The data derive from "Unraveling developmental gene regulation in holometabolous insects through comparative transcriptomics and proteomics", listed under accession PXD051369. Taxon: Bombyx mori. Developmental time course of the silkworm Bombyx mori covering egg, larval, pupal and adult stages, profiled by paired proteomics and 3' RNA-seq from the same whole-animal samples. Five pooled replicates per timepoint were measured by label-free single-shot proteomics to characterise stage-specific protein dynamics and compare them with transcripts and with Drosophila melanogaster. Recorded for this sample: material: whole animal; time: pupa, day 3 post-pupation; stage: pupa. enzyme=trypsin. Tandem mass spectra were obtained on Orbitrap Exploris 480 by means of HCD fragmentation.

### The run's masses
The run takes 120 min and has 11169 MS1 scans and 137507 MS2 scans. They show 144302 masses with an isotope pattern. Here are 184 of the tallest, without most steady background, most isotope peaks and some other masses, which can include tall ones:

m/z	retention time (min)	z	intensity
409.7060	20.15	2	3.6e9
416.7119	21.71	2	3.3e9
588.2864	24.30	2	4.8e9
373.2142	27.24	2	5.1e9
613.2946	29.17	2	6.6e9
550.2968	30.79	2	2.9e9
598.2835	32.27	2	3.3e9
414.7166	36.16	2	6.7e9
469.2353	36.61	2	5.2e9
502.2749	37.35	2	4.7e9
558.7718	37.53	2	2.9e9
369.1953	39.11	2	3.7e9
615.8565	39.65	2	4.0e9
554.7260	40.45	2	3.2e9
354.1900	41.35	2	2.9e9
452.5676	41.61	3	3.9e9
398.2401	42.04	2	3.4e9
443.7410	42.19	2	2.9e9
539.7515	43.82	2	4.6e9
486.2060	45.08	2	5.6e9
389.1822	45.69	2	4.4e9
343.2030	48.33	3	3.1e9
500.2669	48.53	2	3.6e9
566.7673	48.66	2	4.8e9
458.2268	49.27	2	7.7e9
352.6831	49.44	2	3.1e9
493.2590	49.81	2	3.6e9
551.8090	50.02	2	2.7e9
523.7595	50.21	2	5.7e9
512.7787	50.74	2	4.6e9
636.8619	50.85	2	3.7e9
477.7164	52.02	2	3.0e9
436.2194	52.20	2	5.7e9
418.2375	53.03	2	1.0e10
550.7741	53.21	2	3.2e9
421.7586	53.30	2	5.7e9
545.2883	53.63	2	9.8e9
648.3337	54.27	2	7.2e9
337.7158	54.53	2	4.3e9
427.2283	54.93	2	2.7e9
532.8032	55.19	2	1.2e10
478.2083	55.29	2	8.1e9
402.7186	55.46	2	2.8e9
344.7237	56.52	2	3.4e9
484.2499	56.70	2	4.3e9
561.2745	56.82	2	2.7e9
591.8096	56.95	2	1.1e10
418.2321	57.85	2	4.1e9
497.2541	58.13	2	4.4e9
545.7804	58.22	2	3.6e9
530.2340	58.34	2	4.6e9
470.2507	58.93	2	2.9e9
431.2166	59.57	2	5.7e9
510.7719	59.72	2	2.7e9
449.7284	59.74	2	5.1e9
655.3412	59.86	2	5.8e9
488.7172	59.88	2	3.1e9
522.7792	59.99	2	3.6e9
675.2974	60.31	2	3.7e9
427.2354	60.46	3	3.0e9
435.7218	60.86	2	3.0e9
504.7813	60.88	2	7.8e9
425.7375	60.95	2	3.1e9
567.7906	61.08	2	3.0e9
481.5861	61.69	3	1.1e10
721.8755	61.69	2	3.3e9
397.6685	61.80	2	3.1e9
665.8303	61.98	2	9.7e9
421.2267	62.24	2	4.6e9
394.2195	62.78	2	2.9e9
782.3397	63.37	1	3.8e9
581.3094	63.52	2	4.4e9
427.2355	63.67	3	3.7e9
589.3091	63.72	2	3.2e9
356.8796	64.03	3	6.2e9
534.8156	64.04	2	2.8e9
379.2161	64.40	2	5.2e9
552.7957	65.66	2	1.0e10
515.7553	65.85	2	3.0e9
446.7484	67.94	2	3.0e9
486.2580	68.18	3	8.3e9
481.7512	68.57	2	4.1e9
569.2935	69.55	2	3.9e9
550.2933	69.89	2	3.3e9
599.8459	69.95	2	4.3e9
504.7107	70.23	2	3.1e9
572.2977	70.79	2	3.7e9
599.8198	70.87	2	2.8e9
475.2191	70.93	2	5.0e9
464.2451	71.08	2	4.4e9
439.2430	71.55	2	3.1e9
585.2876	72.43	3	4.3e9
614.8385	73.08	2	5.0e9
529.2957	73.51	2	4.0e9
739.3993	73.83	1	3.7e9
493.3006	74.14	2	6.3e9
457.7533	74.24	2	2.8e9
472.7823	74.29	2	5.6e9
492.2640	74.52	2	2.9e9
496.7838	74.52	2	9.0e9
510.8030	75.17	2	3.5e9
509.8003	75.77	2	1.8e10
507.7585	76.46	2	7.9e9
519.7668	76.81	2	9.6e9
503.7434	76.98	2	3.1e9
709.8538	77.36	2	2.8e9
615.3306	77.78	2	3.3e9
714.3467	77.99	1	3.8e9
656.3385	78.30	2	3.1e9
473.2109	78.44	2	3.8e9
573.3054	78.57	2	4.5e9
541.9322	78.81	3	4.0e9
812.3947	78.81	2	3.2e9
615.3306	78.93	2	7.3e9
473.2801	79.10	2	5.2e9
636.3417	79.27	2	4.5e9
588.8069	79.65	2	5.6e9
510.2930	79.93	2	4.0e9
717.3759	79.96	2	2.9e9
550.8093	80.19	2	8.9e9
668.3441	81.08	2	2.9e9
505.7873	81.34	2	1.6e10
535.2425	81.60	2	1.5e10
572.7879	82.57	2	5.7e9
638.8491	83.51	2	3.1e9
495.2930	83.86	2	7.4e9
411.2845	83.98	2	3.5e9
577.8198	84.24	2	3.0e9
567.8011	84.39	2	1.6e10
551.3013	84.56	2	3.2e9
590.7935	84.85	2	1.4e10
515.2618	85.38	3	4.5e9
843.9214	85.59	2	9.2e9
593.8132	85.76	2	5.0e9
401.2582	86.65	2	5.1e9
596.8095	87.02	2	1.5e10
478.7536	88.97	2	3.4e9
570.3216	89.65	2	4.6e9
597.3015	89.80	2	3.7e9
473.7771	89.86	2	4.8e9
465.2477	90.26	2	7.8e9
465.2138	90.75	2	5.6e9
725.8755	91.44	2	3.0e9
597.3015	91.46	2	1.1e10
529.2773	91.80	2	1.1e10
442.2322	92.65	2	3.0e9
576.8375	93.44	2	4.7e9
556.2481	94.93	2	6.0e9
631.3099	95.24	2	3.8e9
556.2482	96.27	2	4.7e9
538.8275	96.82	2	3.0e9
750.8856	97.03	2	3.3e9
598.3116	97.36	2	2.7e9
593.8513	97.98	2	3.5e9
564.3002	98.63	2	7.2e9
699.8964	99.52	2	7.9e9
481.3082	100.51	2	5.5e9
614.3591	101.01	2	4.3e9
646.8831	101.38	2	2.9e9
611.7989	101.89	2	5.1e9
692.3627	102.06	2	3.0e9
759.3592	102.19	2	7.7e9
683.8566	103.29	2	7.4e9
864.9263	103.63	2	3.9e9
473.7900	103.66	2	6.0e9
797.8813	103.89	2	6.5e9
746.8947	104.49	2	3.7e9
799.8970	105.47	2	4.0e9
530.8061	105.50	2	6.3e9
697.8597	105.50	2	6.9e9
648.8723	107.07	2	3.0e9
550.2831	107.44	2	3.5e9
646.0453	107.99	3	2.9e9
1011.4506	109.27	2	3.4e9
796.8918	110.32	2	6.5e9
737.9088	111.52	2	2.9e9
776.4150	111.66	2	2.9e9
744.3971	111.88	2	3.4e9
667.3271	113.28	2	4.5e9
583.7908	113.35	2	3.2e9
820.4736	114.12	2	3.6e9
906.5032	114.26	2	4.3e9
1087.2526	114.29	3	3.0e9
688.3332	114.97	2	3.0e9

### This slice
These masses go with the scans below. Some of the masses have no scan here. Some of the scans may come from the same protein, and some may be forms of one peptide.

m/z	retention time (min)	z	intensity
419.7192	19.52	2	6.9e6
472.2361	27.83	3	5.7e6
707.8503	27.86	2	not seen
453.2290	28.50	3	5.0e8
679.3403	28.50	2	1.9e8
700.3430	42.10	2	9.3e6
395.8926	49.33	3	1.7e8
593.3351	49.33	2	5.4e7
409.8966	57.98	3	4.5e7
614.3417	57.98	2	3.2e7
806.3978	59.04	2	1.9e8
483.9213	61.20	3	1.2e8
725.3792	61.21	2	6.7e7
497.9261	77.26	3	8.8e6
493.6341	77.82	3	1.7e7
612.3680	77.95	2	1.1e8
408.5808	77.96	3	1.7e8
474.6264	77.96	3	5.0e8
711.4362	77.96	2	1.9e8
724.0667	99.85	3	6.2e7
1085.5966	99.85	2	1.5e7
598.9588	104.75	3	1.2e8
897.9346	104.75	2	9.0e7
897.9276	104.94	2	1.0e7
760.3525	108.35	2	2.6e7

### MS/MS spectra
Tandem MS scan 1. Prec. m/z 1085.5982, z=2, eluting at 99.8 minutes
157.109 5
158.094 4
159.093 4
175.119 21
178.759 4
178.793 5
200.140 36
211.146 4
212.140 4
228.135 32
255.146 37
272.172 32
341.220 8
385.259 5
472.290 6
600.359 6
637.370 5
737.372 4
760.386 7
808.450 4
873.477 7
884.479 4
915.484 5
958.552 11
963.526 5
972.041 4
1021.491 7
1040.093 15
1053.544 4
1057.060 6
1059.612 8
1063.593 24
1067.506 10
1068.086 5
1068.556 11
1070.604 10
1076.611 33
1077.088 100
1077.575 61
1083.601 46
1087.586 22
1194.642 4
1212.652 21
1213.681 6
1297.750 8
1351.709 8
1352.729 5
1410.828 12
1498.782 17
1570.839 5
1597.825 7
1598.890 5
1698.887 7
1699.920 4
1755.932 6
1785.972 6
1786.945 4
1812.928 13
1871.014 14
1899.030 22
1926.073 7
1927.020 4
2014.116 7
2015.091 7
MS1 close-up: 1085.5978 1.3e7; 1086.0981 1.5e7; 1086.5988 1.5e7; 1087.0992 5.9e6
Explained peaks: 1077.088 parent-NH3++ | 1083.601 y9 | 255.146 y2-NH3 | 200.140 a2 | 228.135 b2 | 272.172 y2 | 1087.586 b10 | 1899.030 b17 | 175.119 y1 | 1212.652 y10 | 1498.782 y12-NH3 | 1812.928 y16-NH3 | 1410.828 b13 | 958.552 b9 | 341.220 b3 | 1351.709 y11-NH3 | 1297.750 b12 | 760.386 y6 | 873.477 y7 | 1597.825 y13-NH3 | 1698.887 b15 | 1755.932 y15-NH3 | 472.290 y4 | 385.259 y3 | 1570.839 b14 | 963.526 y17-NH3++ | 637.370 b7-H2O | 915.484 y16++ | 157.109 y1-H2O | 1194.642 y10-H2O | 884.479 b16-H2O++ | 972.041 y17++ | 211.146 int. PI | 158.094 y1-NH3
Hits:
1) NILGGTVFREPILC[Carbamidomethyl]QSIPR	0.99
Source protein: Isocitrate dehydrogenase [NADP] (100101164, Q1HQ47)

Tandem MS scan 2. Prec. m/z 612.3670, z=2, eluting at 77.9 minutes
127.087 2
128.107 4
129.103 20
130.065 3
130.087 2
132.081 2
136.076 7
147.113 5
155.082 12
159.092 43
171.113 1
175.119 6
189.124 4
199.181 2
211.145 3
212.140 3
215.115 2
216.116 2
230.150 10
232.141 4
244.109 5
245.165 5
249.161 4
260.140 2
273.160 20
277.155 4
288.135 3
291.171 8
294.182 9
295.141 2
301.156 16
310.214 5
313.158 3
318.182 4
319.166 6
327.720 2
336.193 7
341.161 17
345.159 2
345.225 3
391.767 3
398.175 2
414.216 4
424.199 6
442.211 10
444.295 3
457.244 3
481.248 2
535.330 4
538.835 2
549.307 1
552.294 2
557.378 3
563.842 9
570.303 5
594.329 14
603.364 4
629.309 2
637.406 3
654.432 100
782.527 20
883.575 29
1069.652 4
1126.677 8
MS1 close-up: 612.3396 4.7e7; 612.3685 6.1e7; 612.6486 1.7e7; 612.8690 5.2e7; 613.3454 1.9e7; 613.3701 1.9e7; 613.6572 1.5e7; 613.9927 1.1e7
Explained peaks: 654.432 y6 | 159.092 Imm-W | 883.575 y8 | 782.527 y7 | 341.161 b3 | 155.082 b2 | 442.211 b4 | 230.150 int. TK | 563.842 y10++ | 1126.677 y10 | 175.119 y1 | 424.199 b4-H2O | 570.303 b5 | 310.214 int. PIV | 244.109 int. GW | 535.330 y9++ | 1069.652 y9 | 232.141 y2 | 414.216 a4 | 603.364 parent-H2O++ | 444.295 y4 | 288.135 int. WT | 391.767 y7++ | 345.225 y3 | 212.140 int. TK-H2O | 211.145 int. PI | 637.406 y6-NH3 | 557.378 y5 | 127.087 a2 | 345.159 int. GWT | 552.294 b5-H2O | 327.720 y6++ | 260.140 int. WT-CO | 216.116 int. GW-CO | 215.115 y2-NH3 | 171.113 int. IG
Hits:
1) PGWTKPIVIGR	0.99
Source protein: Isocitrate dehydrogenase [NADP] (100101164, Q1HQ47)

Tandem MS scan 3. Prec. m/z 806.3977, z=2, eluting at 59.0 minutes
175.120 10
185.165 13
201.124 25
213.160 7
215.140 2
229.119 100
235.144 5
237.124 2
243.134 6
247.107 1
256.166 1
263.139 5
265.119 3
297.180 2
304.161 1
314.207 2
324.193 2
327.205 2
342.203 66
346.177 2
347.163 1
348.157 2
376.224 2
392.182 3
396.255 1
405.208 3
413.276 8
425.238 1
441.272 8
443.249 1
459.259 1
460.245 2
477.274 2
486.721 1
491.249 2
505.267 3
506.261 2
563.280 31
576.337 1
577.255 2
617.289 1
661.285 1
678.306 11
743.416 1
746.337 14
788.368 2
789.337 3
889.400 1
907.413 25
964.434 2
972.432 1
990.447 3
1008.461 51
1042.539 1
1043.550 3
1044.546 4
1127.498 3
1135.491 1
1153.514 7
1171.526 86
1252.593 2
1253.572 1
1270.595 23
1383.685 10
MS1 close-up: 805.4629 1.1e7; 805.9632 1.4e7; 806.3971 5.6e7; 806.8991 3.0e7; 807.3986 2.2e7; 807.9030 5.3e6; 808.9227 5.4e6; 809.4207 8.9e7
Explained peaks: 229.119 b2 | 1171.526 y10 | 342.203 b3 | 1008.461 y9 | 563.280 y5 | 907.413 y8 | 201.124 a2 | 1270.595 y11 | 185.165 int. LV-CO | 678.306 y6 | 1383.685 y12 | 175.120 y1 | 413.276 a4 | 441.272 b4 | 1153.514 y10-H2O | 213.160 int. LV | 243.134 int. EL | 263.139 int. VY | 235.144 int. VY-CO | 789.337 y7-NH3 | 405.208 y3 | 990.447 y9-H2O | 505.267 int. ELVY | 265.119 int. YT | 215.140 int. EL-CO | 506.261 y4 | 324.193 b3-H2O | 577.255 y10-H2O++ | 376.224 int. LVY | 314.207 a3 | 1252.593 y11-H2O | 237.124 int. YT-CO | 477.274 int. LVYT | 889.400 y8-H2O | 1253.572 y11-NH3 | 304.161 y2 | 247.107 int. YT-H2O | 661.285 y6-NH3
Hits:
1) VELVYTTQDGTTER	0.99
Source protein: Isocitrate dehydrogenase [NADP] (100101164, Q1HQ47)

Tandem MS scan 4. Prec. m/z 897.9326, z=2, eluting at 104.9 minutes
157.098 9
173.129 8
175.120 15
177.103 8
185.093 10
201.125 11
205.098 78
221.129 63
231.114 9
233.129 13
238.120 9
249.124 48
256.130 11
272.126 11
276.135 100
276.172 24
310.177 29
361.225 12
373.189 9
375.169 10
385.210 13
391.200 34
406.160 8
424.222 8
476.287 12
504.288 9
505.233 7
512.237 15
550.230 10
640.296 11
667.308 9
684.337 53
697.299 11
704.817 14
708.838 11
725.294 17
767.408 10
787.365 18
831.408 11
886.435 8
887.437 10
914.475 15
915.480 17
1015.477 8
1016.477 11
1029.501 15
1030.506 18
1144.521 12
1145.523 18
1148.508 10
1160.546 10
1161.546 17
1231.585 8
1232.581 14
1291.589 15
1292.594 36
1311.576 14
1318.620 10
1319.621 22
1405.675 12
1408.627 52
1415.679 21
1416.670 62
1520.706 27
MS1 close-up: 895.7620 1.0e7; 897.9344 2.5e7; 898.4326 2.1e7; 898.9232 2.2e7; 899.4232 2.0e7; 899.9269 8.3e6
Explained peaks: 391.200 b3 | 310.177 y2 | 276.172 b2 | 787.365 y6 | 1291.589 y10 | 512.237 y4 | 1144.521 y9 | 476.287 a4 | 1016.477 y8 13C | 640.296 y5 | 373.189 b3-H2O | 504.288 b4 | 1015.477 y8 | 886.435 y7
Hits:
1) FKDIFEEVFQSDYK	0.99
Source protein: Isocitrate dehydrogenase [NADP] (100101164, Q1HQ47)

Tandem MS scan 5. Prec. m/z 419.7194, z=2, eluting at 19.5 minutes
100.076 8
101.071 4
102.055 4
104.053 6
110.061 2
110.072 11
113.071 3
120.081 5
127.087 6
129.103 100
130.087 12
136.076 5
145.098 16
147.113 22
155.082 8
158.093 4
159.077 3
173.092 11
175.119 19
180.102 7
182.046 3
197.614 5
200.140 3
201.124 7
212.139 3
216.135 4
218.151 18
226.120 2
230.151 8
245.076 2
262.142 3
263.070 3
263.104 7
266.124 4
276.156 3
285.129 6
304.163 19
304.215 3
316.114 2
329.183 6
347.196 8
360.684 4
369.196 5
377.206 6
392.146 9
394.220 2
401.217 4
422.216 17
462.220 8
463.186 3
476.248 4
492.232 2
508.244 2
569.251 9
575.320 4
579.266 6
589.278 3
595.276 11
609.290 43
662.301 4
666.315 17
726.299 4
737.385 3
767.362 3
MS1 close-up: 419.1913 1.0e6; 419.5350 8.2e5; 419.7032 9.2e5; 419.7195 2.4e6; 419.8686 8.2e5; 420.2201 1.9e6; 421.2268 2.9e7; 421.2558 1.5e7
Explained peaks: 129.103 y1-H2O | 609.290 y5 | 147.113 y1 | 218.151 y2 | 130.087 y1-NH3 | 392.146 int. FDE | 462.220 y4 | 230.151 b2 | 347.196 y3 | 201.124 y2-NH3 | 329.183 y3-H2O | 369.196 y6++ | 120.081 Imm-F | 102.055 Imm-E | 360.684 y6-NH3++ | 737.385 y6 | 212.139 b2-H2O | 200.140 y2-H2O | 463.186 int. FDEA | 316.114 int. DEA
Hits:
1) TKFDEAK	0.99
Source protein: Isocitrate dehydrogenase [NADP] (100101164, Q1HQ47)

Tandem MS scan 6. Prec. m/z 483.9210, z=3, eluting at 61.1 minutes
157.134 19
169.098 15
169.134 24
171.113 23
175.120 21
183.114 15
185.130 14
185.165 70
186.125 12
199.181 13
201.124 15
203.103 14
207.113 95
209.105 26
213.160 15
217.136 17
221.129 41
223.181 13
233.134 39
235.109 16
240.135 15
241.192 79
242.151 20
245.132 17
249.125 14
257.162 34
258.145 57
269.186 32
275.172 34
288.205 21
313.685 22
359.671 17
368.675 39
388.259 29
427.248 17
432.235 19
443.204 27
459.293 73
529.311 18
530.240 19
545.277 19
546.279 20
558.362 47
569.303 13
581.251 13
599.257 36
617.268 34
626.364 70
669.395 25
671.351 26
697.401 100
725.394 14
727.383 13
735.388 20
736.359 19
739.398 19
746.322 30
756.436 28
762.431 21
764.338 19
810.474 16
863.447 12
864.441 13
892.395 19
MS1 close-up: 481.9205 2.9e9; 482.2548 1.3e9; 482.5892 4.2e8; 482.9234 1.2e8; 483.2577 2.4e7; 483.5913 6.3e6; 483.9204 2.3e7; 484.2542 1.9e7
Explained peaks: 207.113 a2 | 459.293 y4 | 258.145 y2-NH3 | 558.362 y5 | 599.257 b6-H2O | 617.268 b6 | 275.172 y2 | 257.162 y2-H2O | 746.322 b7-H2O | 388.259 y3 | 443.204 b4 | 669.395 y6-NH3 | 764.338 b7 | 892.395 b8 | 530.240 b5 | 235.109 b2
Hits:
1) SFAHSSFQVALQK	0.99
Source protein: Isocitrate dehydrogenase [NADP] (100101164, Q1HQ47)

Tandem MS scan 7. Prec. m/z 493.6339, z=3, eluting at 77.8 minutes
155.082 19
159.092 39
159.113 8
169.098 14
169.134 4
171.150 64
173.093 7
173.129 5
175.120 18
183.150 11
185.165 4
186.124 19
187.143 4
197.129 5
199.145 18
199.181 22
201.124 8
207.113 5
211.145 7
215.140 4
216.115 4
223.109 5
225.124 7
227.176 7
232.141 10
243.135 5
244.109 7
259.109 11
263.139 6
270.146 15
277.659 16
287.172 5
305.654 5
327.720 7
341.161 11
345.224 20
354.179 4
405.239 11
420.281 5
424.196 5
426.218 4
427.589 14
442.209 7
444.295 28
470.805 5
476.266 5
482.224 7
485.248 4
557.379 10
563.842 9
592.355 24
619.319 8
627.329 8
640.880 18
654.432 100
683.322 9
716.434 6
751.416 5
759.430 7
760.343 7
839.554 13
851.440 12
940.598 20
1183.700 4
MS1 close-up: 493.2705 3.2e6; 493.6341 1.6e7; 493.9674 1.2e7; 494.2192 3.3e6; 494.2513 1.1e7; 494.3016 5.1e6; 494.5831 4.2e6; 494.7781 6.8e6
Compared with scan 2, this peptide measures about 255.16 Da heavier. The peaks in common include that scan's y1, y2, y3, y4, y5, y6 and y6++.
Explained peaks: 654.432 y6 | 171.150 a2 | 159.092 Imm-W | 444.295 y4 | 592.355 y10++ | 345.224 y3 | 940.598 y8 | 155.082 int. PG | 175.120 y1 | 199.145 b2 | 640.880 y11++ | 427.589 y11+++ | 839.554 y7 | 341.161 int. PGW | 183.150 int. PI-CO | 232.141 y2 | 557.379 y5 | 563.842 y9++ | 627.329 int. PGWTK[Carbamidomethyl] | 442.209 int. PGWT | 327.720 y6++ | 244.109 int. GW | 211.145 int. PI | 470.805 y8++ | 197.129 int. VP | 420.281 y7++ | 287.172 int. TK[Carbamidomethyl] | 216.115 int. GW-CO | 1183.700 y10 | 169.134 int. VP-CO
Hits:
1) VVPGWTK[Carbamidomethyl]PIVIGR	0.90
Source protein: Isocitrate dehydrogenase [NADP] (100101164, Q1HQ47)

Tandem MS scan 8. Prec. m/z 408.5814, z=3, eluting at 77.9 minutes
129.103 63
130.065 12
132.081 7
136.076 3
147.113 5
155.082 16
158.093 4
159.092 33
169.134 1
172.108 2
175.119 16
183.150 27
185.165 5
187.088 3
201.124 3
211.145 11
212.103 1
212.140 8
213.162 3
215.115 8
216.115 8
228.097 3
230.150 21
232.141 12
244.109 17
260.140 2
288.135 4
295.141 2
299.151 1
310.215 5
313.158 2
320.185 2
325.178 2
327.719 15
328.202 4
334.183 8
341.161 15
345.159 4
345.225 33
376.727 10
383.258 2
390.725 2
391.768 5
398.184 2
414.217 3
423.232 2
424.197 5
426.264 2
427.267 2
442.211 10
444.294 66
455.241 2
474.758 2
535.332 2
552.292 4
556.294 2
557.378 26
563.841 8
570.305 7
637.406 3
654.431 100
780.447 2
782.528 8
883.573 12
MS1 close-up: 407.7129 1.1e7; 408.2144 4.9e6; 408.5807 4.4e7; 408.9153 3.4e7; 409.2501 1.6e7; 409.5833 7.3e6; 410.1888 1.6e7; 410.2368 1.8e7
Same neutral mass as scan 2, at another charge and at about the same time. The peaks in common include scan 2's y5, y6, y6++, y7, y7++, y8, y9++ and y10++.
Explained peaks: 654.431 y6 | 444.294 y4 | 345.225 y3 | 159.092 Imm-W | 183.150 int. PI-CO | 557.378 y5 | 230.150 int. TK | 244.109 int. GW | 155.082 b2 | 175.119 y1 | 327.719 y6++ | 341.161 b3 | 883.573 y8 | 232.141 y2 | 211.145 int. PI | 442.211 b4 | 782.528 y7 | 215.115 y2-NH3 | 216.115 int. GW-CO | 212.140 int. TK-H2O | 563.841 y10++ | 334.183 b6++ | 570.305 b5 | 310.215 int. PIV | 391.768 y7++ | 424.197 b4-H2O | 185.165 int. IV-CO | 345.159 int. GWT | 328.202 y3-NH3 | 552.292 b5-H2O | 288.135 int. WT | 158.093 y1-NH3 | 637.406 y6-NH3 | 414.217 a4 | 213.162 int. IV | 427.267 y4-NH3 | 260.140 int. WT-CO | 535.332 y9++ | 383.258 y7-NH3++ | 390.725 b7++ | 325.178 b6-H2O++ | 780.447 b7
Hits:
1) PGWTKPIVIGR	0.99
Source protein: Isocitrate dehydrogenase [NADP] (100101164, Q1HQ47)

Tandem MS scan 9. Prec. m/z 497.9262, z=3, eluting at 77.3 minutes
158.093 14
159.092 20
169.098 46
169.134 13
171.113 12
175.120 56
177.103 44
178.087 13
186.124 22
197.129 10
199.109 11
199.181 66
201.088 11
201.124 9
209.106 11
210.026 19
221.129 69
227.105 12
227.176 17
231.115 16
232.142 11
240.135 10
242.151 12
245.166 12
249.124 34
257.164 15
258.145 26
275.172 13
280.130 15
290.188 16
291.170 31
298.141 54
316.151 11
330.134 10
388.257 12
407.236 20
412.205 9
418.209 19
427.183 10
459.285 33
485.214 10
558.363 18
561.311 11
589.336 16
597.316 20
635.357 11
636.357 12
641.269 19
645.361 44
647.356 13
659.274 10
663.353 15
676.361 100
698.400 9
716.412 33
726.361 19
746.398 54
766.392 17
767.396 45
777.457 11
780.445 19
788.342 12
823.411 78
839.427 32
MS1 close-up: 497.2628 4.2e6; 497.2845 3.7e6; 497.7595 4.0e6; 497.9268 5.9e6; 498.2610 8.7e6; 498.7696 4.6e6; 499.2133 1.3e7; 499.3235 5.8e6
Explained peaks: 249.124 a2 | 459.285 y4 | 258.145 y2-NH3 | 641.269 b6-H2O | 558.363 y5 | 275.172 y2 | 388.257 y3 | 788.342 b7-H2O | 485.214 b4 | 659.274 b6
Hits:
1) [Acetyl]-SFAHSSFQVALQK	0.35
Source protein: Isocitrate dehydrogenase [NADP] (100101164, Q1HQ47), if the peptide is right

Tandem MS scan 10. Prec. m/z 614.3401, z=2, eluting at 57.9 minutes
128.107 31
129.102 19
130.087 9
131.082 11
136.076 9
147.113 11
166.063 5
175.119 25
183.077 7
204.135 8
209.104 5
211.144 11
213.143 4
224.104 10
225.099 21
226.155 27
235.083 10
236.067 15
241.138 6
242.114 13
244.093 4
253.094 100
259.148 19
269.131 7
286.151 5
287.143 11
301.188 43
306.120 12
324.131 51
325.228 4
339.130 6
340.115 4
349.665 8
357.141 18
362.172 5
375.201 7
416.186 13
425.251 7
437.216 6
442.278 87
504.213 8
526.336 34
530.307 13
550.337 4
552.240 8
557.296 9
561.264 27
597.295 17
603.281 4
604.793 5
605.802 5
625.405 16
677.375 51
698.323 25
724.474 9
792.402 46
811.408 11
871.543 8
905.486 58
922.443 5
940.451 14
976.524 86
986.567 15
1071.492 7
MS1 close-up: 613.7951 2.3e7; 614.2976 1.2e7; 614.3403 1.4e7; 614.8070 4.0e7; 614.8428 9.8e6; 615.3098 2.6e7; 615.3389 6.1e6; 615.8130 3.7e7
Explained peaks: 301.188 y3 | 526.336 y5 | 129.102 y1-H2O | 357.141 b3 | 625.405 y6 | 986.567 y9 | 242.114 b2 | 147.113 y1 | 224.104 b2-H2O | 724.474 y7 | 130.087 y1-NH3 | 204.135 y2 | 504.213 b4 | 871.543 y8 | 339.130 b3-H2O | 340.115 b3-NH3 | 603.281 b5
Hits:
1) [Acetyl]-AQDFVVPKPGK	0.70
Source protein: Isocitrate dehydrogenase [NADP] (100101164, Q1HQ47), if the peptide is right

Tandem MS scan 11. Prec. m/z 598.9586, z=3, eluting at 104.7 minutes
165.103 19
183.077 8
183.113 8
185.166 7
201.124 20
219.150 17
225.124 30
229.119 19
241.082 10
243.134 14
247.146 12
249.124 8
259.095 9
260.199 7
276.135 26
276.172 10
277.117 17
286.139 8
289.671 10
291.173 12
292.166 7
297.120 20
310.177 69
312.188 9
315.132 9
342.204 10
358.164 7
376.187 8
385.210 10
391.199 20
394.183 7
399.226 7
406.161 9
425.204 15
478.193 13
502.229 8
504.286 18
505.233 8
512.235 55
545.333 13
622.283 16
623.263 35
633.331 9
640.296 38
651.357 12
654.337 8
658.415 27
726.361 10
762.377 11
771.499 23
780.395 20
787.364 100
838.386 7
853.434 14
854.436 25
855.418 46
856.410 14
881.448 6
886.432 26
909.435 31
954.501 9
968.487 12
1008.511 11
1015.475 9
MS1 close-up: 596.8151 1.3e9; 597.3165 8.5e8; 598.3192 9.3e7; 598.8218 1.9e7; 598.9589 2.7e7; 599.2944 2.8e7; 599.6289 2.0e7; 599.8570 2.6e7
The same neutral mass as scan 4, at another charge and at about the same time. The peaks in common include scan 4's b3, b4, y2, y4, y5, y6, y7 and y8.
Explained peaks: 787.364 y6 | 310.177 y2 | 512.235 y4 | 640.296 y5 | 623.263 y5-NH3 | 909.435 b7 | 276.135 int. FQ | 886.432 y7 | 391.199 b3 | 201.124 int. DI-CO | 780.395 b6 | 229.119 int. DI | 504.286 b4 | 219.150 int. VF-CO | 277.117 int. FE | 622.283 y5-H2O | 425.204 y3 | 478.193 int. FQSD | 247.146 int. VF | 651.357 b5 | 762.377 b6-H2O | 1008.511 b8 | 276.172 b2 | 241.082 int. EE-H2O | 259.095 int. EE | 406.161 int. FEE | 1015.475 y8 | 376.187 int. DIF | 505.233 int. DIFE | 249.124 int. FE-CO | 292.166 y2-H2O | 358.164 int. EEV | 394.183 y6++ | 881.448 a7
Hits:
1) FKDIFEEVFQSDYK	0.99
Source protein: Isocitrate dehydrogenase [NADP] (100101164, Q1HQ47)

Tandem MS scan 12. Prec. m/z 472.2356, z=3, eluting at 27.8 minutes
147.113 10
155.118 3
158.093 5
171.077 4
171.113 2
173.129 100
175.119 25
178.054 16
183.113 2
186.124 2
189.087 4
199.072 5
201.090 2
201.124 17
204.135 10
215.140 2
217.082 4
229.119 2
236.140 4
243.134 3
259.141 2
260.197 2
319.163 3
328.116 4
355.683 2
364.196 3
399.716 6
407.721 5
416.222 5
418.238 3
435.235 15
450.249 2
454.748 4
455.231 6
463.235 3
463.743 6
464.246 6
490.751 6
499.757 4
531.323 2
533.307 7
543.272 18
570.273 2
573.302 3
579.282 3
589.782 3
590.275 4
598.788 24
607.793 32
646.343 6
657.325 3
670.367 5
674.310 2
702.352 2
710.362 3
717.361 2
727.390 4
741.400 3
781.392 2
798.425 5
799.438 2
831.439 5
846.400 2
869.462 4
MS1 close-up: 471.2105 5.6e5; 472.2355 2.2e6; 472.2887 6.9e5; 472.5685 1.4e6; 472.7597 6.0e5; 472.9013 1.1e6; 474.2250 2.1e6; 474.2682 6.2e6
Explained peaks: 173.129 a2 | 607.793 y11++ | 175.119 y1 | 598.788 y11-H2O++ | 543.272 y10++ | 201.124 b2 | 435.235 y8++ | 533.307 y5 | 399.716 y7++ | 490.751 y9-H2O++ | 158.093 y1-NH3 | 798.425 y7 | 199.072 int. ES-H2O | 869.462 y8 | 189.087 int. ES-CO | 217.082 int. ES | 499.757 y9++ | 727.390 y6 | 364.196 y6++ | 710.362 y6-NH3 | 657.325 y12++ | 229.119 int. VE | 259.141 y2-NH3 | 183.113 b2-H2O | 570.273 b11++ | 355.683 y6-NH3++ | 781.392 y7-NH3 | 201.090 int. EA
Hits:
1) TVESEAAH[Carbamidomethyl]GTVTR	0.70
Source protein: Isocitrate dehydrogenase [NADP] (100101164, Q1HQ47), if the peptide is right

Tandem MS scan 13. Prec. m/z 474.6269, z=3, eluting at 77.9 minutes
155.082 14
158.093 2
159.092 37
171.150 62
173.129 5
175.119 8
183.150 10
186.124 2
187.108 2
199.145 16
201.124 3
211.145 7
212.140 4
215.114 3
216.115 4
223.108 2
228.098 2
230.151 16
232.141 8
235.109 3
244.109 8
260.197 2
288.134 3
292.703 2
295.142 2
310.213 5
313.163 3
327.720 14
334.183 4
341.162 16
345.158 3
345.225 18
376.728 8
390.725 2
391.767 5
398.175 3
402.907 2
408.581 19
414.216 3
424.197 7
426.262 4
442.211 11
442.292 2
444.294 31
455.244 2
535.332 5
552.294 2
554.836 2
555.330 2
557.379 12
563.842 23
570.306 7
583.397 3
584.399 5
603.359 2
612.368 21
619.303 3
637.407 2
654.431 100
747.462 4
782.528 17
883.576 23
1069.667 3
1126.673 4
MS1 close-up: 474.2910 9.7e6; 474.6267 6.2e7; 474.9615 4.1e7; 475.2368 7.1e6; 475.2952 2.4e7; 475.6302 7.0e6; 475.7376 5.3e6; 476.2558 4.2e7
Against scan 7, this peptide measures about 57.02 Da lighter. Shared peaks include that scan's b2, y1, y2, y3, y4, y5, y6 and y6++. Shifted by that mass, divided by the ion's charge: scan 7's y7 to 782.528, y7++ to 391.767, y8 to 883.576, y8++ to 442.292, y9++ to 535.332.
Explained peaks: 654.431 y6 | 171.150 a2 | 159.092 Imm-W | 444.294 y4 | 883.576 y8 | 563.842 y10++ | 612.368 y11++ | 408.581 y11+++ | 345.225 y3 | 782.528 y7 | 341.162 int. PGW | 199.145 b2 | 230.151 int. TK | 327.720 y6++ | 155.082 int. PG | 557.379 y5 | 442.211 int. PGWT | 183.150 int. PI-CO | 175.119 y1 | 232.141 y2 | 244.109 int. GW | 570.306 int. PGWTK | 211.145 int. PI | 535.332 y9++ | 391.767 y7++ | 310.213 int. PIV | 1126.673 y10 | 216.115 int. GW-CO | 212.140 int. TK-H2O | 345.158 int. GWT | 215.114 y2-NH3 | 288.134 int. WT | 603.359 y11-H2O++ | 554.836 y10-H2O++ | 158.093 y1-NH3 | 637.407 y6-NH3 | 442.292 y8++ | 555.330 y10-NH3++
Hits:
1) VVPGWTKPIVIGR	0.99
Source protein: Isocitrate dehydrogenase [NADP] (100101164, Q1HQ47)

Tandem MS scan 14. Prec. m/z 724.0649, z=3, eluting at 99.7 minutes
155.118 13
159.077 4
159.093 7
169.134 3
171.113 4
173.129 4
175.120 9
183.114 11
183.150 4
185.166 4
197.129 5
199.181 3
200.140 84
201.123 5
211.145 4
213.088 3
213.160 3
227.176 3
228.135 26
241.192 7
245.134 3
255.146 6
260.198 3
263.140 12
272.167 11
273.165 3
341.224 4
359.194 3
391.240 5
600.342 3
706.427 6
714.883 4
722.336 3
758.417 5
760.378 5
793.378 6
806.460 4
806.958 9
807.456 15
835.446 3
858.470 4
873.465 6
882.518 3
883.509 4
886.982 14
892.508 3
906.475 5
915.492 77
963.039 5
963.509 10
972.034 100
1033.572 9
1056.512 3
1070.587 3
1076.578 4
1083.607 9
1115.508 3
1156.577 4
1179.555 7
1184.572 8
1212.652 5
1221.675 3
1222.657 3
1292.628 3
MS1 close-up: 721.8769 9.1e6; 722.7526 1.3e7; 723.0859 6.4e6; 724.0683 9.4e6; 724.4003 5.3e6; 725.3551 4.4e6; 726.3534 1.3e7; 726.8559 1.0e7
The same neutral mass as scan 1, in a different charge state and at about the same time. The peaks in common include scan 1's b3, y1, y6, y7, y9, y10, y16++ and y17++.
Explained peaks: 972.034 y17++ | 200.140 a2 | 915.492 y16++ | 228.135 b2 | 886.982 y15++ | 183.114 int. TV-H2O | 963.509 y17-NH3++ | 1083.607 y9 | 175.120 y1 | 255.146 y2-NH3 | 873.465 y7 | 758.417 y12++ | 906.475 y16-H2O++ | 1212.652 y10 | 760.378 y6 | 201.123 int. TV | 963.039 y17-H2O++ | 858.470 y14++ | 159.077 int. GT | 341.224 b3 | 171.113 int. LG | 173.129 int. TV-CO | 183.150 int. PI-CO | 211.145 int. PI | 600.342 y5 | 227.176 int. IL | 199.181 int. IL-CO
Hits:
1) NILGGTVFREPILC[Carbamidomethyl]QSIPR	0.99
Source protein: Isocitrate dehydrogenase [NADP] (100101164, Q1HQ47)

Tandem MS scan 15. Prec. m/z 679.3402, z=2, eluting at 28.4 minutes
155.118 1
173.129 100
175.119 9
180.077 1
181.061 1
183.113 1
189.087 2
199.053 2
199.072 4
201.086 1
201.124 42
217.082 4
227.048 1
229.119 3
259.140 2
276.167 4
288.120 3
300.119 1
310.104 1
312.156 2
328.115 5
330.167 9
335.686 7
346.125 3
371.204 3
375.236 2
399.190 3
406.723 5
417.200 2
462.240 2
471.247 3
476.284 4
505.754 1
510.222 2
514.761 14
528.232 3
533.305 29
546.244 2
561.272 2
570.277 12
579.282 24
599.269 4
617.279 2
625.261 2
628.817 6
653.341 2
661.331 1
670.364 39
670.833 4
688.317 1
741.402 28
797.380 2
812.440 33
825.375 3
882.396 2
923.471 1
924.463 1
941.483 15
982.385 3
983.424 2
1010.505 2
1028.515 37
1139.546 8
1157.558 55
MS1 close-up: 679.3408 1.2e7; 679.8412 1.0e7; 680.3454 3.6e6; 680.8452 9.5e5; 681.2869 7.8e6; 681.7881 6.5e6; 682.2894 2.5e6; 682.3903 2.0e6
Explained peaks: 173.129 a2 | 1157.558 y11 | 201.124 b2 | 670.364 y6 | 1028.515 y10 | 812.440 y8 | 533.305 y5 | 741.402 y7 | 579.282 y11++ | 941.483 y9 | 514.761 y10++ | 570.277 y11-H2O++ | 330.167 b3 | 175.119 y1 | 1139.546 y11-H2O | 335.686 y6++ | 628.817 y12++ | 406.723 y8++ | 328.115 int. ESE-H2O | 217.082 int. ES | 670.833 parent-NH3++ | 199.072 int. ES-H2O | 476.284 y4 | 276.167 y2 | 599.269 b6-H2O | 528.232 b5-H2O | 471.247 y9++ | 288.120 int. SEA | 825.375 b8 | 371.204 y7++ | 229.119 int. VE | 399.190 b4-H2O | 346.125 int. ESE | 375.236 y3 | 1010.505 y10-H2O | 617.279 b6 | 462.240 y9-H2O++ | 797.380 a8 | 312.156 b3-H2O | 653.341 y6-NH3 | 417.200 b4 | 189.087 int. ES-CO | 546.244 b5 | 259.140 y2-NH3 | 882.396 b9 | 505.754 y10-H2O++ | 923.471 y9-H2O | 183.113 b2-H2O | 201.086 int. EA | 688.317 b7 | 924.463 y9-NH3
Hits:
1) TVESEAAHGTVTR	0.99
Source protein: Isocitrate dehydrogenase [NADP] (100101164, Q1HQ47)

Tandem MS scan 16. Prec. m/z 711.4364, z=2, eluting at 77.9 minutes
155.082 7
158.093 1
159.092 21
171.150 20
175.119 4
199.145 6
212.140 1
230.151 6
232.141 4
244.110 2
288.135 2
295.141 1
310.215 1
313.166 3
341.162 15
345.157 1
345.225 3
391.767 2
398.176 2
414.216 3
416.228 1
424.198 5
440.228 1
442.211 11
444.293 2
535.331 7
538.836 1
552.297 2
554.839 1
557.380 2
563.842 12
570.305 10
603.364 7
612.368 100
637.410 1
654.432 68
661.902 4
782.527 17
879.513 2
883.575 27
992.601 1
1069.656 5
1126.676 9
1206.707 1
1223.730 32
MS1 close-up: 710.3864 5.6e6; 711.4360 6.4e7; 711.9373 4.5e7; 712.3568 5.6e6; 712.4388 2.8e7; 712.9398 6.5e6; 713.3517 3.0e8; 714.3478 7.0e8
Same neutral mass as scan 13, in a different charge state and at about the same time. Recurring here: that scan's y6, y7, y7++, y8, y9++, y10, y10++ and y11++.
Explained peaks: 612.368 y11++ | 654.432 y6 | 1223.730 y11 | 883.575 y8 | 159.092 Imm-W | 171.150 a2 | 782.527 y7 | 341.162 int. PGW | 563.842 y10++ | 442.211 int. PGWT | 570.305 int. PGWTK | 1126.676 y10 | 535.331 y9++ | 155.082 int. PG | 603.364 y11-H2O++ | 199.145 b2 | 230.151 int. TK | 1069.656 y9 | 661.902 y12++ | 232.141 y2 | 175.119 y1 | 345.225 y3 | 391.767 y7++ | 288.135 int. WT | 444.293 y4 | 244.110 int. GW | 557.380 y5 | 345.157 int. GWT | 212.140 int. TK-H2O | 416.228 int. WTK | 310.215 int. PIV | 440.228 int. VPGW | 1206.707 y11-NH3 | 637.410 y6-NH3 | 158.093 y1-NH3 | 554.839 y10-H2O++
Hits:
1) VVPGWTKPIVIGR	0.99
Source protein: Isocitrate dehydrogenase [NADP] (100101164, Q1HQ47)

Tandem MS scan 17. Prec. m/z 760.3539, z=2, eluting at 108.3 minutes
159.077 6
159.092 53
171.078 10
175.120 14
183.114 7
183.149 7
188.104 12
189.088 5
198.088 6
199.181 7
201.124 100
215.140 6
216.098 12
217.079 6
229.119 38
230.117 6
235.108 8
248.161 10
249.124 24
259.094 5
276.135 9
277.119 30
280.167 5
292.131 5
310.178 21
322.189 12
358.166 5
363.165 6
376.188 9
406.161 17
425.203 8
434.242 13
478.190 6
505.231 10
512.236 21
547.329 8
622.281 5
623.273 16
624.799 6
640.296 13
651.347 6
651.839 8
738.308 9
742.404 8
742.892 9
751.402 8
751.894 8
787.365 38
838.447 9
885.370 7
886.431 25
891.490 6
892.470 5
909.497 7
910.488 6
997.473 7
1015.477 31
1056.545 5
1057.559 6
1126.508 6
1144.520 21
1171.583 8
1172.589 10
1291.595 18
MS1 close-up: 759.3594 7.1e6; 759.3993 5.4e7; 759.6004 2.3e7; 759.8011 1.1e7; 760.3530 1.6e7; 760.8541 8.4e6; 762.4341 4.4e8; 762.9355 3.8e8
Compared with scan 4, the neutral mass is about 275.16 Da lighter. Shared peaks include that scan's y2, y4, y5, y6, y7, y8, y9 and y10.
Explained peaks: 201.124 a2 | 787.365 y6 | 229.119 b2 | 1015.477 y8 | 277.119 int. FE | 886.431 y7 | 249.124 int. FE-CO | 512.236 y4 | 1144.520 y9 | 310.178 y2 | 1291.595 y10 | 406.161 int. FEE | 623.273 y5-NH3 | 640.296 y5 | 216.098 int. QS | 188.104 int. QS-CO | 505.231 b4 | 376.188 b3 | 276.135 int. FQ | 425.203 y3 | 997.473 y8-H2O | 363.165 int. FQS | 1126.508 y9-H2O | 198.088 int. QS-H2O | 622.281 y5-H2O | 259.094 int. EE
Hits:
1) DIFEEVFQSDYK	0.99
Source protein: Isocitrate dehydrogenase [NADP] (100101164, Q1HQ47)

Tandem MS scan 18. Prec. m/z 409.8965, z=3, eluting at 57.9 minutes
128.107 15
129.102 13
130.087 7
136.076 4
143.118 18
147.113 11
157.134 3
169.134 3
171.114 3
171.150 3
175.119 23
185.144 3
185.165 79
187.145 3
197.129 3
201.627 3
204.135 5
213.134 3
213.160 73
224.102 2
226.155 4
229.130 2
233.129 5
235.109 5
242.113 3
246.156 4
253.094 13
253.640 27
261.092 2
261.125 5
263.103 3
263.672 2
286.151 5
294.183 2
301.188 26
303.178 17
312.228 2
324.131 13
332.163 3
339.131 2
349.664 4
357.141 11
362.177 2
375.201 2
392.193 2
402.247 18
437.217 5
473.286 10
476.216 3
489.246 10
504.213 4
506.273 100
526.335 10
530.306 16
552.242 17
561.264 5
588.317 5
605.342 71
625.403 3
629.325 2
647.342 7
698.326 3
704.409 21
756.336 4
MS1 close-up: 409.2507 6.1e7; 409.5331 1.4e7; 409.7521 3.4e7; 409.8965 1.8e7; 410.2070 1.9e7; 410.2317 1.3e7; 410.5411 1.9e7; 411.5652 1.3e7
Explained peaks: 301.188 y3 | 129.102 y1-H2O | 357.141 b3 | 147.113 y1 | 526.335 y5 | 130.087 y1-NH3 | 204.135 y2 | 504.213 b4 | 476.216 a4 | 625.403 y6 | 242.113 b2 | 224.102 b2-H2O | 339.131 b3-H2O | 263.672 y5++
Hits:
1) [Acetyl]-AQDFVVPKPGK	0.40
Source protein: Isocitrate dehydrogenase [NADP] (100101164, Q1HQ47), if the peptide is right

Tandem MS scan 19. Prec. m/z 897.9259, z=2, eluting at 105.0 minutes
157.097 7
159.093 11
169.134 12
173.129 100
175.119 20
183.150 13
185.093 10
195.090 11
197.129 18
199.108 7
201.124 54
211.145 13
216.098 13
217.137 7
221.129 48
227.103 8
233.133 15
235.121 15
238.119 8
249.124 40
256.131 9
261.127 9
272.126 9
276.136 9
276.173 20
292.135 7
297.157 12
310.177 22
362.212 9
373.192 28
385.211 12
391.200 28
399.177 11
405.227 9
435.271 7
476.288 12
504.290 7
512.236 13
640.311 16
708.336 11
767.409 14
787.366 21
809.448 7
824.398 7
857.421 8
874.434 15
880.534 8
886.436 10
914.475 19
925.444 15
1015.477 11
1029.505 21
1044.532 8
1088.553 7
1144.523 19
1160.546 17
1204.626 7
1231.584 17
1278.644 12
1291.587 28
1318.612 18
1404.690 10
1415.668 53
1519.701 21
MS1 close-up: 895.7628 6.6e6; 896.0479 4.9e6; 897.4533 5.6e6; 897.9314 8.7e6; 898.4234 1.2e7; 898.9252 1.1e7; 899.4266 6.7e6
The same precursor as scan 4 and at about the same time. Shared peaks include scan 4's b4, y2, y4, y6, y7, y8, y9 and y10.
Explained peaks: 391.200 b3 | 1291.587 y10 | 373.192 b3-H2O | 310.177 y2 | 1519.701 y12 | 787.366 y6 | 276.173 b2 | 1144.523 y9 | 512.236 y4 | 476.288 a4 | 1015.477 y8 | 886.436 y7 | 1404.690 y11 | 504.290 b4 | 824.398 y13++
Hits:
1) FKDIFEEVFQSDYK	0.90
Source protein: Isocitrate dehydrogenase [NADP] (100101164, Q1HQ47)

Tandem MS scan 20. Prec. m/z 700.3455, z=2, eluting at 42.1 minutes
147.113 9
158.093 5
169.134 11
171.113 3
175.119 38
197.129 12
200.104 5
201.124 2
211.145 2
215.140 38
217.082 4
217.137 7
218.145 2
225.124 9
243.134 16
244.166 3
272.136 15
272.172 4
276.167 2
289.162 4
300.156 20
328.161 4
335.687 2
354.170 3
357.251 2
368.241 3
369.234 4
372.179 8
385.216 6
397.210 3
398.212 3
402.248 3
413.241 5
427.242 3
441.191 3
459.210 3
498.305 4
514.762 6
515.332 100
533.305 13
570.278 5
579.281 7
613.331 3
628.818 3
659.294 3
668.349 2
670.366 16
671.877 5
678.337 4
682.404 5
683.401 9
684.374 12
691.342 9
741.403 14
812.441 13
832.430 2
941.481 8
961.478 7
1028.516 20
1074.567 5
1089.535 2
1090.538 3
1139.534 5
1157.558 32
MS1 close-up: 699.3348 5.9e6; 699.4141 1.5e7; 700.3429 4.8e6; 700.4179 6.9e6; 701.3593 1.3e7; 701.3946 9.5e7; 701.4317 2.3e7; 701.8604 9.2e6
Relative to scan 15, this peptide measures about 42.01 Da heavier. Recurring here: that scan's y7, y8, y9, y10, y10++, y11, y11++ and y12++. Moved by the same mass: scan 15's b2 to 243.134, b3 to 372.179, b4 to 459.210, b6 to 659.294.
Explained peaks: 175.119 y1 | 215.140 a2 | 1157.558 y11 | 1028.516 y10 | 670.366 y6 | 243.134 b2 | 741.403 y7 | 533.305 y5 | 812.441 y8 | 691.342 parent-H2O++ | 225.124 b2-H2O | 941.481 y9 | 372.179 b3 | 579.281 y11++ | 514.762 y10++ | 570.278 y11-H2O++ | 158.093 y1-NH3 | 217.082 int. ES | 628.818 y12++ | 398.212 y8-NH3++ | 459.210 b4 | 659.294 b6 | 354.170 b3-H2O | 335.687 y6++ | 201.124 int. TV | 276.167 y2
Hits:
1) [Acetyl]-TVESEAAHGTVTR	0.80
Source protein: Isocitrate dehydrogenase [NADP] (100101164, Q1HQ47), if the peptide is right

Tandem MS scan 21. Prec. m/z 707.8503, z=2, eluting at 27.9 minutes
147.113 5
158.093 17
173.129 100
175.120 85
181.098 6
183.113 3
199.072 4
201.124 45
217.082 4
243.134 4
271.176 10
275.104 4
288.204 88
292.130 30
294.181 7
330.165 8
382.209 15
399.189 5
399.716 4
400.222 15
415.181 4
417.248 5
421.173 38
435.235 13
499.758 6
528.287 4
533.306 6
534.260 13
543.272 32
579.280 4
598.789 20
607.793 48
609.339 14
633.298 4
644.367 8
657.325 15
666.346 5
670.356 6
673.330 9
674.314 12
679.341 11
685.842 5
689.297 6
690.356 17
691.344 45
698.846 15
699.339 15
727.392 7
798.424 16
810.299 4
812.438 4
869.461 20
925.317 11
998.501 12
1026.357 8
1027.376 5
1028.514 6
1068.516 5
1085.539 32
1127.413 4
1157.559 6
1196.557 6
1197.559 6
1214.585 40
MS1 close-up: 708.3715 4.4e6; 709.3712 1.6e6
Against scan 15, this peptide measures about 57.02 Da heavier. The peaks in common include that scan's b2, b3, y1 and y5. Shifted by that mass, divided by the ion's charge: scan 15's y6 to 727.392, y7 to 798.424, y7++ to 399.716, y8 to 869.461, y8++ to 435.235.
Explained peaks: 173.129 a2 | 175.120 y1 | 607.793 y11++ | 201.124 b2 | 1214.585 y11 | 1085.539 y10 | 543.272 y10++ | 598.789 y11-H2O++ | 869.461 y8 | 158.093 y1-NH3 | 798.424 y7 | 657.325 y12++ | 698.846 parent-H2O++ | 699.339 parent-NH3++ | 435.235 y8++ | 998.501 y9 | 330.165 b3 | 727.392 y6 | 1197.559 y11-NH3 | 533.306 y5 | 499.758 y9++ | 1068.516 y10-NH3 | 399.189 b4-H2O | 199.072 int. ES-H2O | 217.082 int. ES | 399.716 y7++ | 183.113 b2-H2O
Hits:
1) TVESEAAH[Carbamidomethyl]GTVTR	0.70
Source protein: Isocitrate dehydrogenase [NADP] (100101164, Q1HQ47), if the peptide is right

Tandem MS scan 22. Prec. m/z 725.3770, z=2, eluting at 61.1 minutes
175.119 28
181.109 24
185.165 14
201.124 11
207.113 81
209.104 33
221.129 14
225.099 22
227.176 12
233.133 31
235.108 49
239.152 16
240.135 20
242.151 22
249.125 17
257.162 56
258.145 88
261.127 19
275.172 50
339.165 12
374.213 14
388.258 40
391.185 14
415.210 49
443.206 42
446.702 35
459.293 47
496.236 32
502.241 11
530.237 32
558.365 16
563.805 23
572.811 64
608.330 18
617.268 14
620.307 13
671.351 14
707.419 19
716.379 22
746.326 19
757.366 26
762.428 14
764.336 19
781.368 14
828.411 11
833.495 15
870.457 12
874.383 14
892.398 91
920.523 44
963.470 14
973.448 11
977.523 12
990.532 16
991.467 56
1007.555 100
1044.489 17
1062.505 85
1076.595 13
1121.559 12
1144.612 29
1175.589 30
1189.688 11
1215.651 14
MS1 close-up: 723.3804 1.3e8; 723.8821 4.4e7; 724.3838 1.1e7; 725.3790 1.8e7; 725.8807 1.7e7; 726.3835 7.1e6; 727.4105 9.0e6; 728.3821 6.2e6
Same neutral mass as scan 6, in a different charge state and at about the same time. Recurring here: scan 6's b5, b6, b7, b8, y2, y3, y4 and y5.
Explained peaks: 1007.555 y9 | 892.398 b8 | 258.145 y2-NH3 | 1062.505 b10 | 207.113 a2 | 572.811 y10++ | 991.467 b9 | 257.162 y2-H2O | 275.172 y2 | 235.108 b2 | 415.210 a4 | 459.293 y4 | 920.523 y8 | 443.206 b4 | 388.258 y3 | 446.702 b8++ | 209.104 int. AH | 496.236 b9++ | 530.237 b5 | 1175.589 b11 | 1144.612 y10 | 181.109 int. AH-CO | 563.805 y10-H2O++ | 716.379 parent-H2O++ | 225.099 int. HS | 242.151 int. LQ | 764.336 b7 | 746.326 b7-H2O | 608.330 y11++ | 1044.489 b10-H2O | 990.532 y9-NH3 | 558.365 y5 | 833.495 y7 | 874.383 b8-H2O | 1215.651 y11 | 963.470 a9 | 617.268 b6 | 973.448 b9-H2O | 502.241 a5
Hits:
1) SFAHSSFQVALQK	0.99
Source protein: Isocitrate dehydrogenase [NADP] (100101164, Q1HQ47)

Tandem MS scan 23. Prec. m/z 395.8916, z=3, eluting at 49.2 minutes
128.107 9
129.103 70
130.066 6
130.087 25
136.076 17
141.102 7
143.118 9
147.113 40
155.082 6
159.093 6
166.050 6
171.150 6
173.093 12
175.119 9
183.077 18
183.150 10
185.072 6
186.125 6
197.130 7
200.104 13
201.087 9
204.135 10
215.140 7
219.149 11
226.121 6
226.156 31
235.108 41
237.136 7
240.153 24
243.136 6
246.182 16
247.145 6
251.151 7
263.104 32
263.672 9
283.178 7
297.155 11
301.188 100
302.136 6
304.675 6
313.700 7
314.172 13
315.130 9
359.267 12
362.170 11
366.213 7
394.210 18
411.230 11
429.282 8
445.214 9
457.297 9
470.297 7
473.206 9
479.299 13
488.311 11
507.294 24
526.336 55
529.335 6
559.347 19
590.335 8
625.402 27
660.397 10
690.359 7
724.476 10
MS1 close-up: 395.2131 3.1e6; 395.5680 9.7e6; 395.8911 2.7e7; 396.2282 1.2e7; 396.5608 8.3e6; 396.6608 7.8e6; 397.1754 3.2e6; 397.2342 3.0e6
Explained peaks: 301.188 y3 | 129.103 y1-H2O | 526.336 y5 | 147.113 y1 | 625.402 y6 | 130.087 y1-NH3 | 183.077 b2-NH3 | 200.104 b2 | 362.170 int. DFV | 204.135 y2 | 724.476 y7 | 315.130 b3 | 263.672 y5++ | 429.282 y4 | 283.178 y3-H2O | 186.125 y2-H2O
Hits:
1) AQDFVVPKPGK	0.99
Source protein: Isocitrate dehydrogenase [NADP] (100101164, Q1HQ47)

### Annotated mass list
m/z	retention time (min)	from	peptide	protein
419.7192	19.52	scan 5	TKFDEAK	Isocitrate dehydrogenase [NADP] (Q1HQ47)
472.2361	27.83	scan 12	TVESEAAH[Carbamidomethyl]GTVTR (uncertain)	Isocitrate dehydrogenase [NADP] (Q1HQ47), if the peptide is right
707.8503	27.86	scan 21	TVESEAAH[Carbamidomethyl]GTVTR (uncertain)	Isocitrate dehydrogenase [NADP] (Q1HQ47), if the peptide is right
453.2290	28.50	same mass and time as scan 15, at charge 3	TVESEAAHGTVTR	Isocitrate dehydrogenase [NADP] (Q1HQ47)
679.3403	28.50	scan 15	TVESEAAHGTVTR	Isocitrate dehydrogenase [NADP] (Q1HQ47)
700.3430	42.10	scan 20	[Acetyl]-TVESEAAHGTVTR (uncertain)	Isocitrate dehydrogenase [NADP] (Q1HQ47), if the peptide is right
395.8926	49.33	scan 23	AQDFVVPKPGK	Isocitrate dehydrogenase [NADP] (Q1HQ47)
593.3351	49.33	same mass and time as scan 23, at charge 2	AQDFVVPKPGK	Isocitrate dehydrogenase [NADP] (Q1HQ47)
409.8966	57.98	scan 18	[Acetyl]-AQDFVVPKPGK (only a guess)	Isocitrate dehydrogenase [NADP] (Q1HQ47), if the peptide is right
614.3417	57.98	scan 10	[Acetyl]-AQDFVVPKPGK (uncertain)	Isocitrate dehydrogenase [NADP] (Q1HQ47), if the peptide is right
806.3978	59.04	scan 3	VELVYTTQDGTTER	Isocitrate dehydrogenase [NADP] (Q1HQ47)
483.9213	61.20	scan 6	SFAHSSFQVALQK	Isocitrate dehydrogenase [NADP] (Q1HQ47)
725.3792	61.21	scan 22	SFAHSSFQVALQK	Isocitrate dehydrogenase [NADP] (Q1HQ47)
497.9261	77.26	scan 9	[Acetyl]-SFAHSSFQVALQK (only a guess)	Isocitrate dehydrogenase [NADP] (Q1HQ47), if the peptide is right
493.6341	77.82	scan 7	VVPGWTK[Carbamidomethyl]PIVIGR	Isocitrate dehydrogenase [NADP] (Q1HQ47)
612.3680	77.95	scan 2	PGWTKPIVIGR	Isocitrate dehydrogenase [NADP] (Q1HQ47)
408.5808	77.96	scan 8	PGWTKPIVIGR	Isocitrate dehydrogenase [NADP] (Q1HQ47)
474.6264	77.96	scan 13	VVPGWTKPIVIGR	Isocitrate dehydrogenase [NADP] (Q1HQ47)
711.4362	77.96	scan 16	VVPGWTKPIVIGR	Isocitrate dehydrogenase [NADP] (Q1HQ47)
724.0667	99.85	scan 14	NILGGTVFREPILC[Carbamidomethyl]QSIPR	Isocitrate dehydrogenase [NADP] (Q1HQ47)
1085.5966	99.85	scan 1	NILGGTVFREPILC[Carbamidomethyl]QSIPR	Isocitrate dehydrogenase [NADP] (Q1HQ47)
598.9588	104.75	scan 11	FKDIFEEVFQSDYK	Isocitrate dehydrogenase [NADP] (Q1HQ47)
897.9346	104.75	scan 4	FKDIFEEVFQSDYK	Isocitrate dehydrogenase [NADP] (Q1HQ47)
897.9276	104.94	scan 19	FKDIFEEVFQSDYK	Isocitrate dehydrogenase [NADP] (Q1HQ47)
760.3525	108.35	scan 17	DIFEEVFQSDYK	Isocitrate dehydrogenase [NADP] (Q1HQ47)

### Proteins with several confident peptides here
- Scans 1, 2, 3, 4, 5, 6, 7, 8, 11, 13, 14, 15, 16, 17, 19, 22 and 23: 10 peptides of Isocitrate dehydrogenase [NADP] (100101164, Q1HQ47). These scans cover residues 126-157, 166-190, 214-226, 246-266 and 325-337 of its 435 residues. Scans 9, 10, 12, 18, 20 and 21 may belong here too.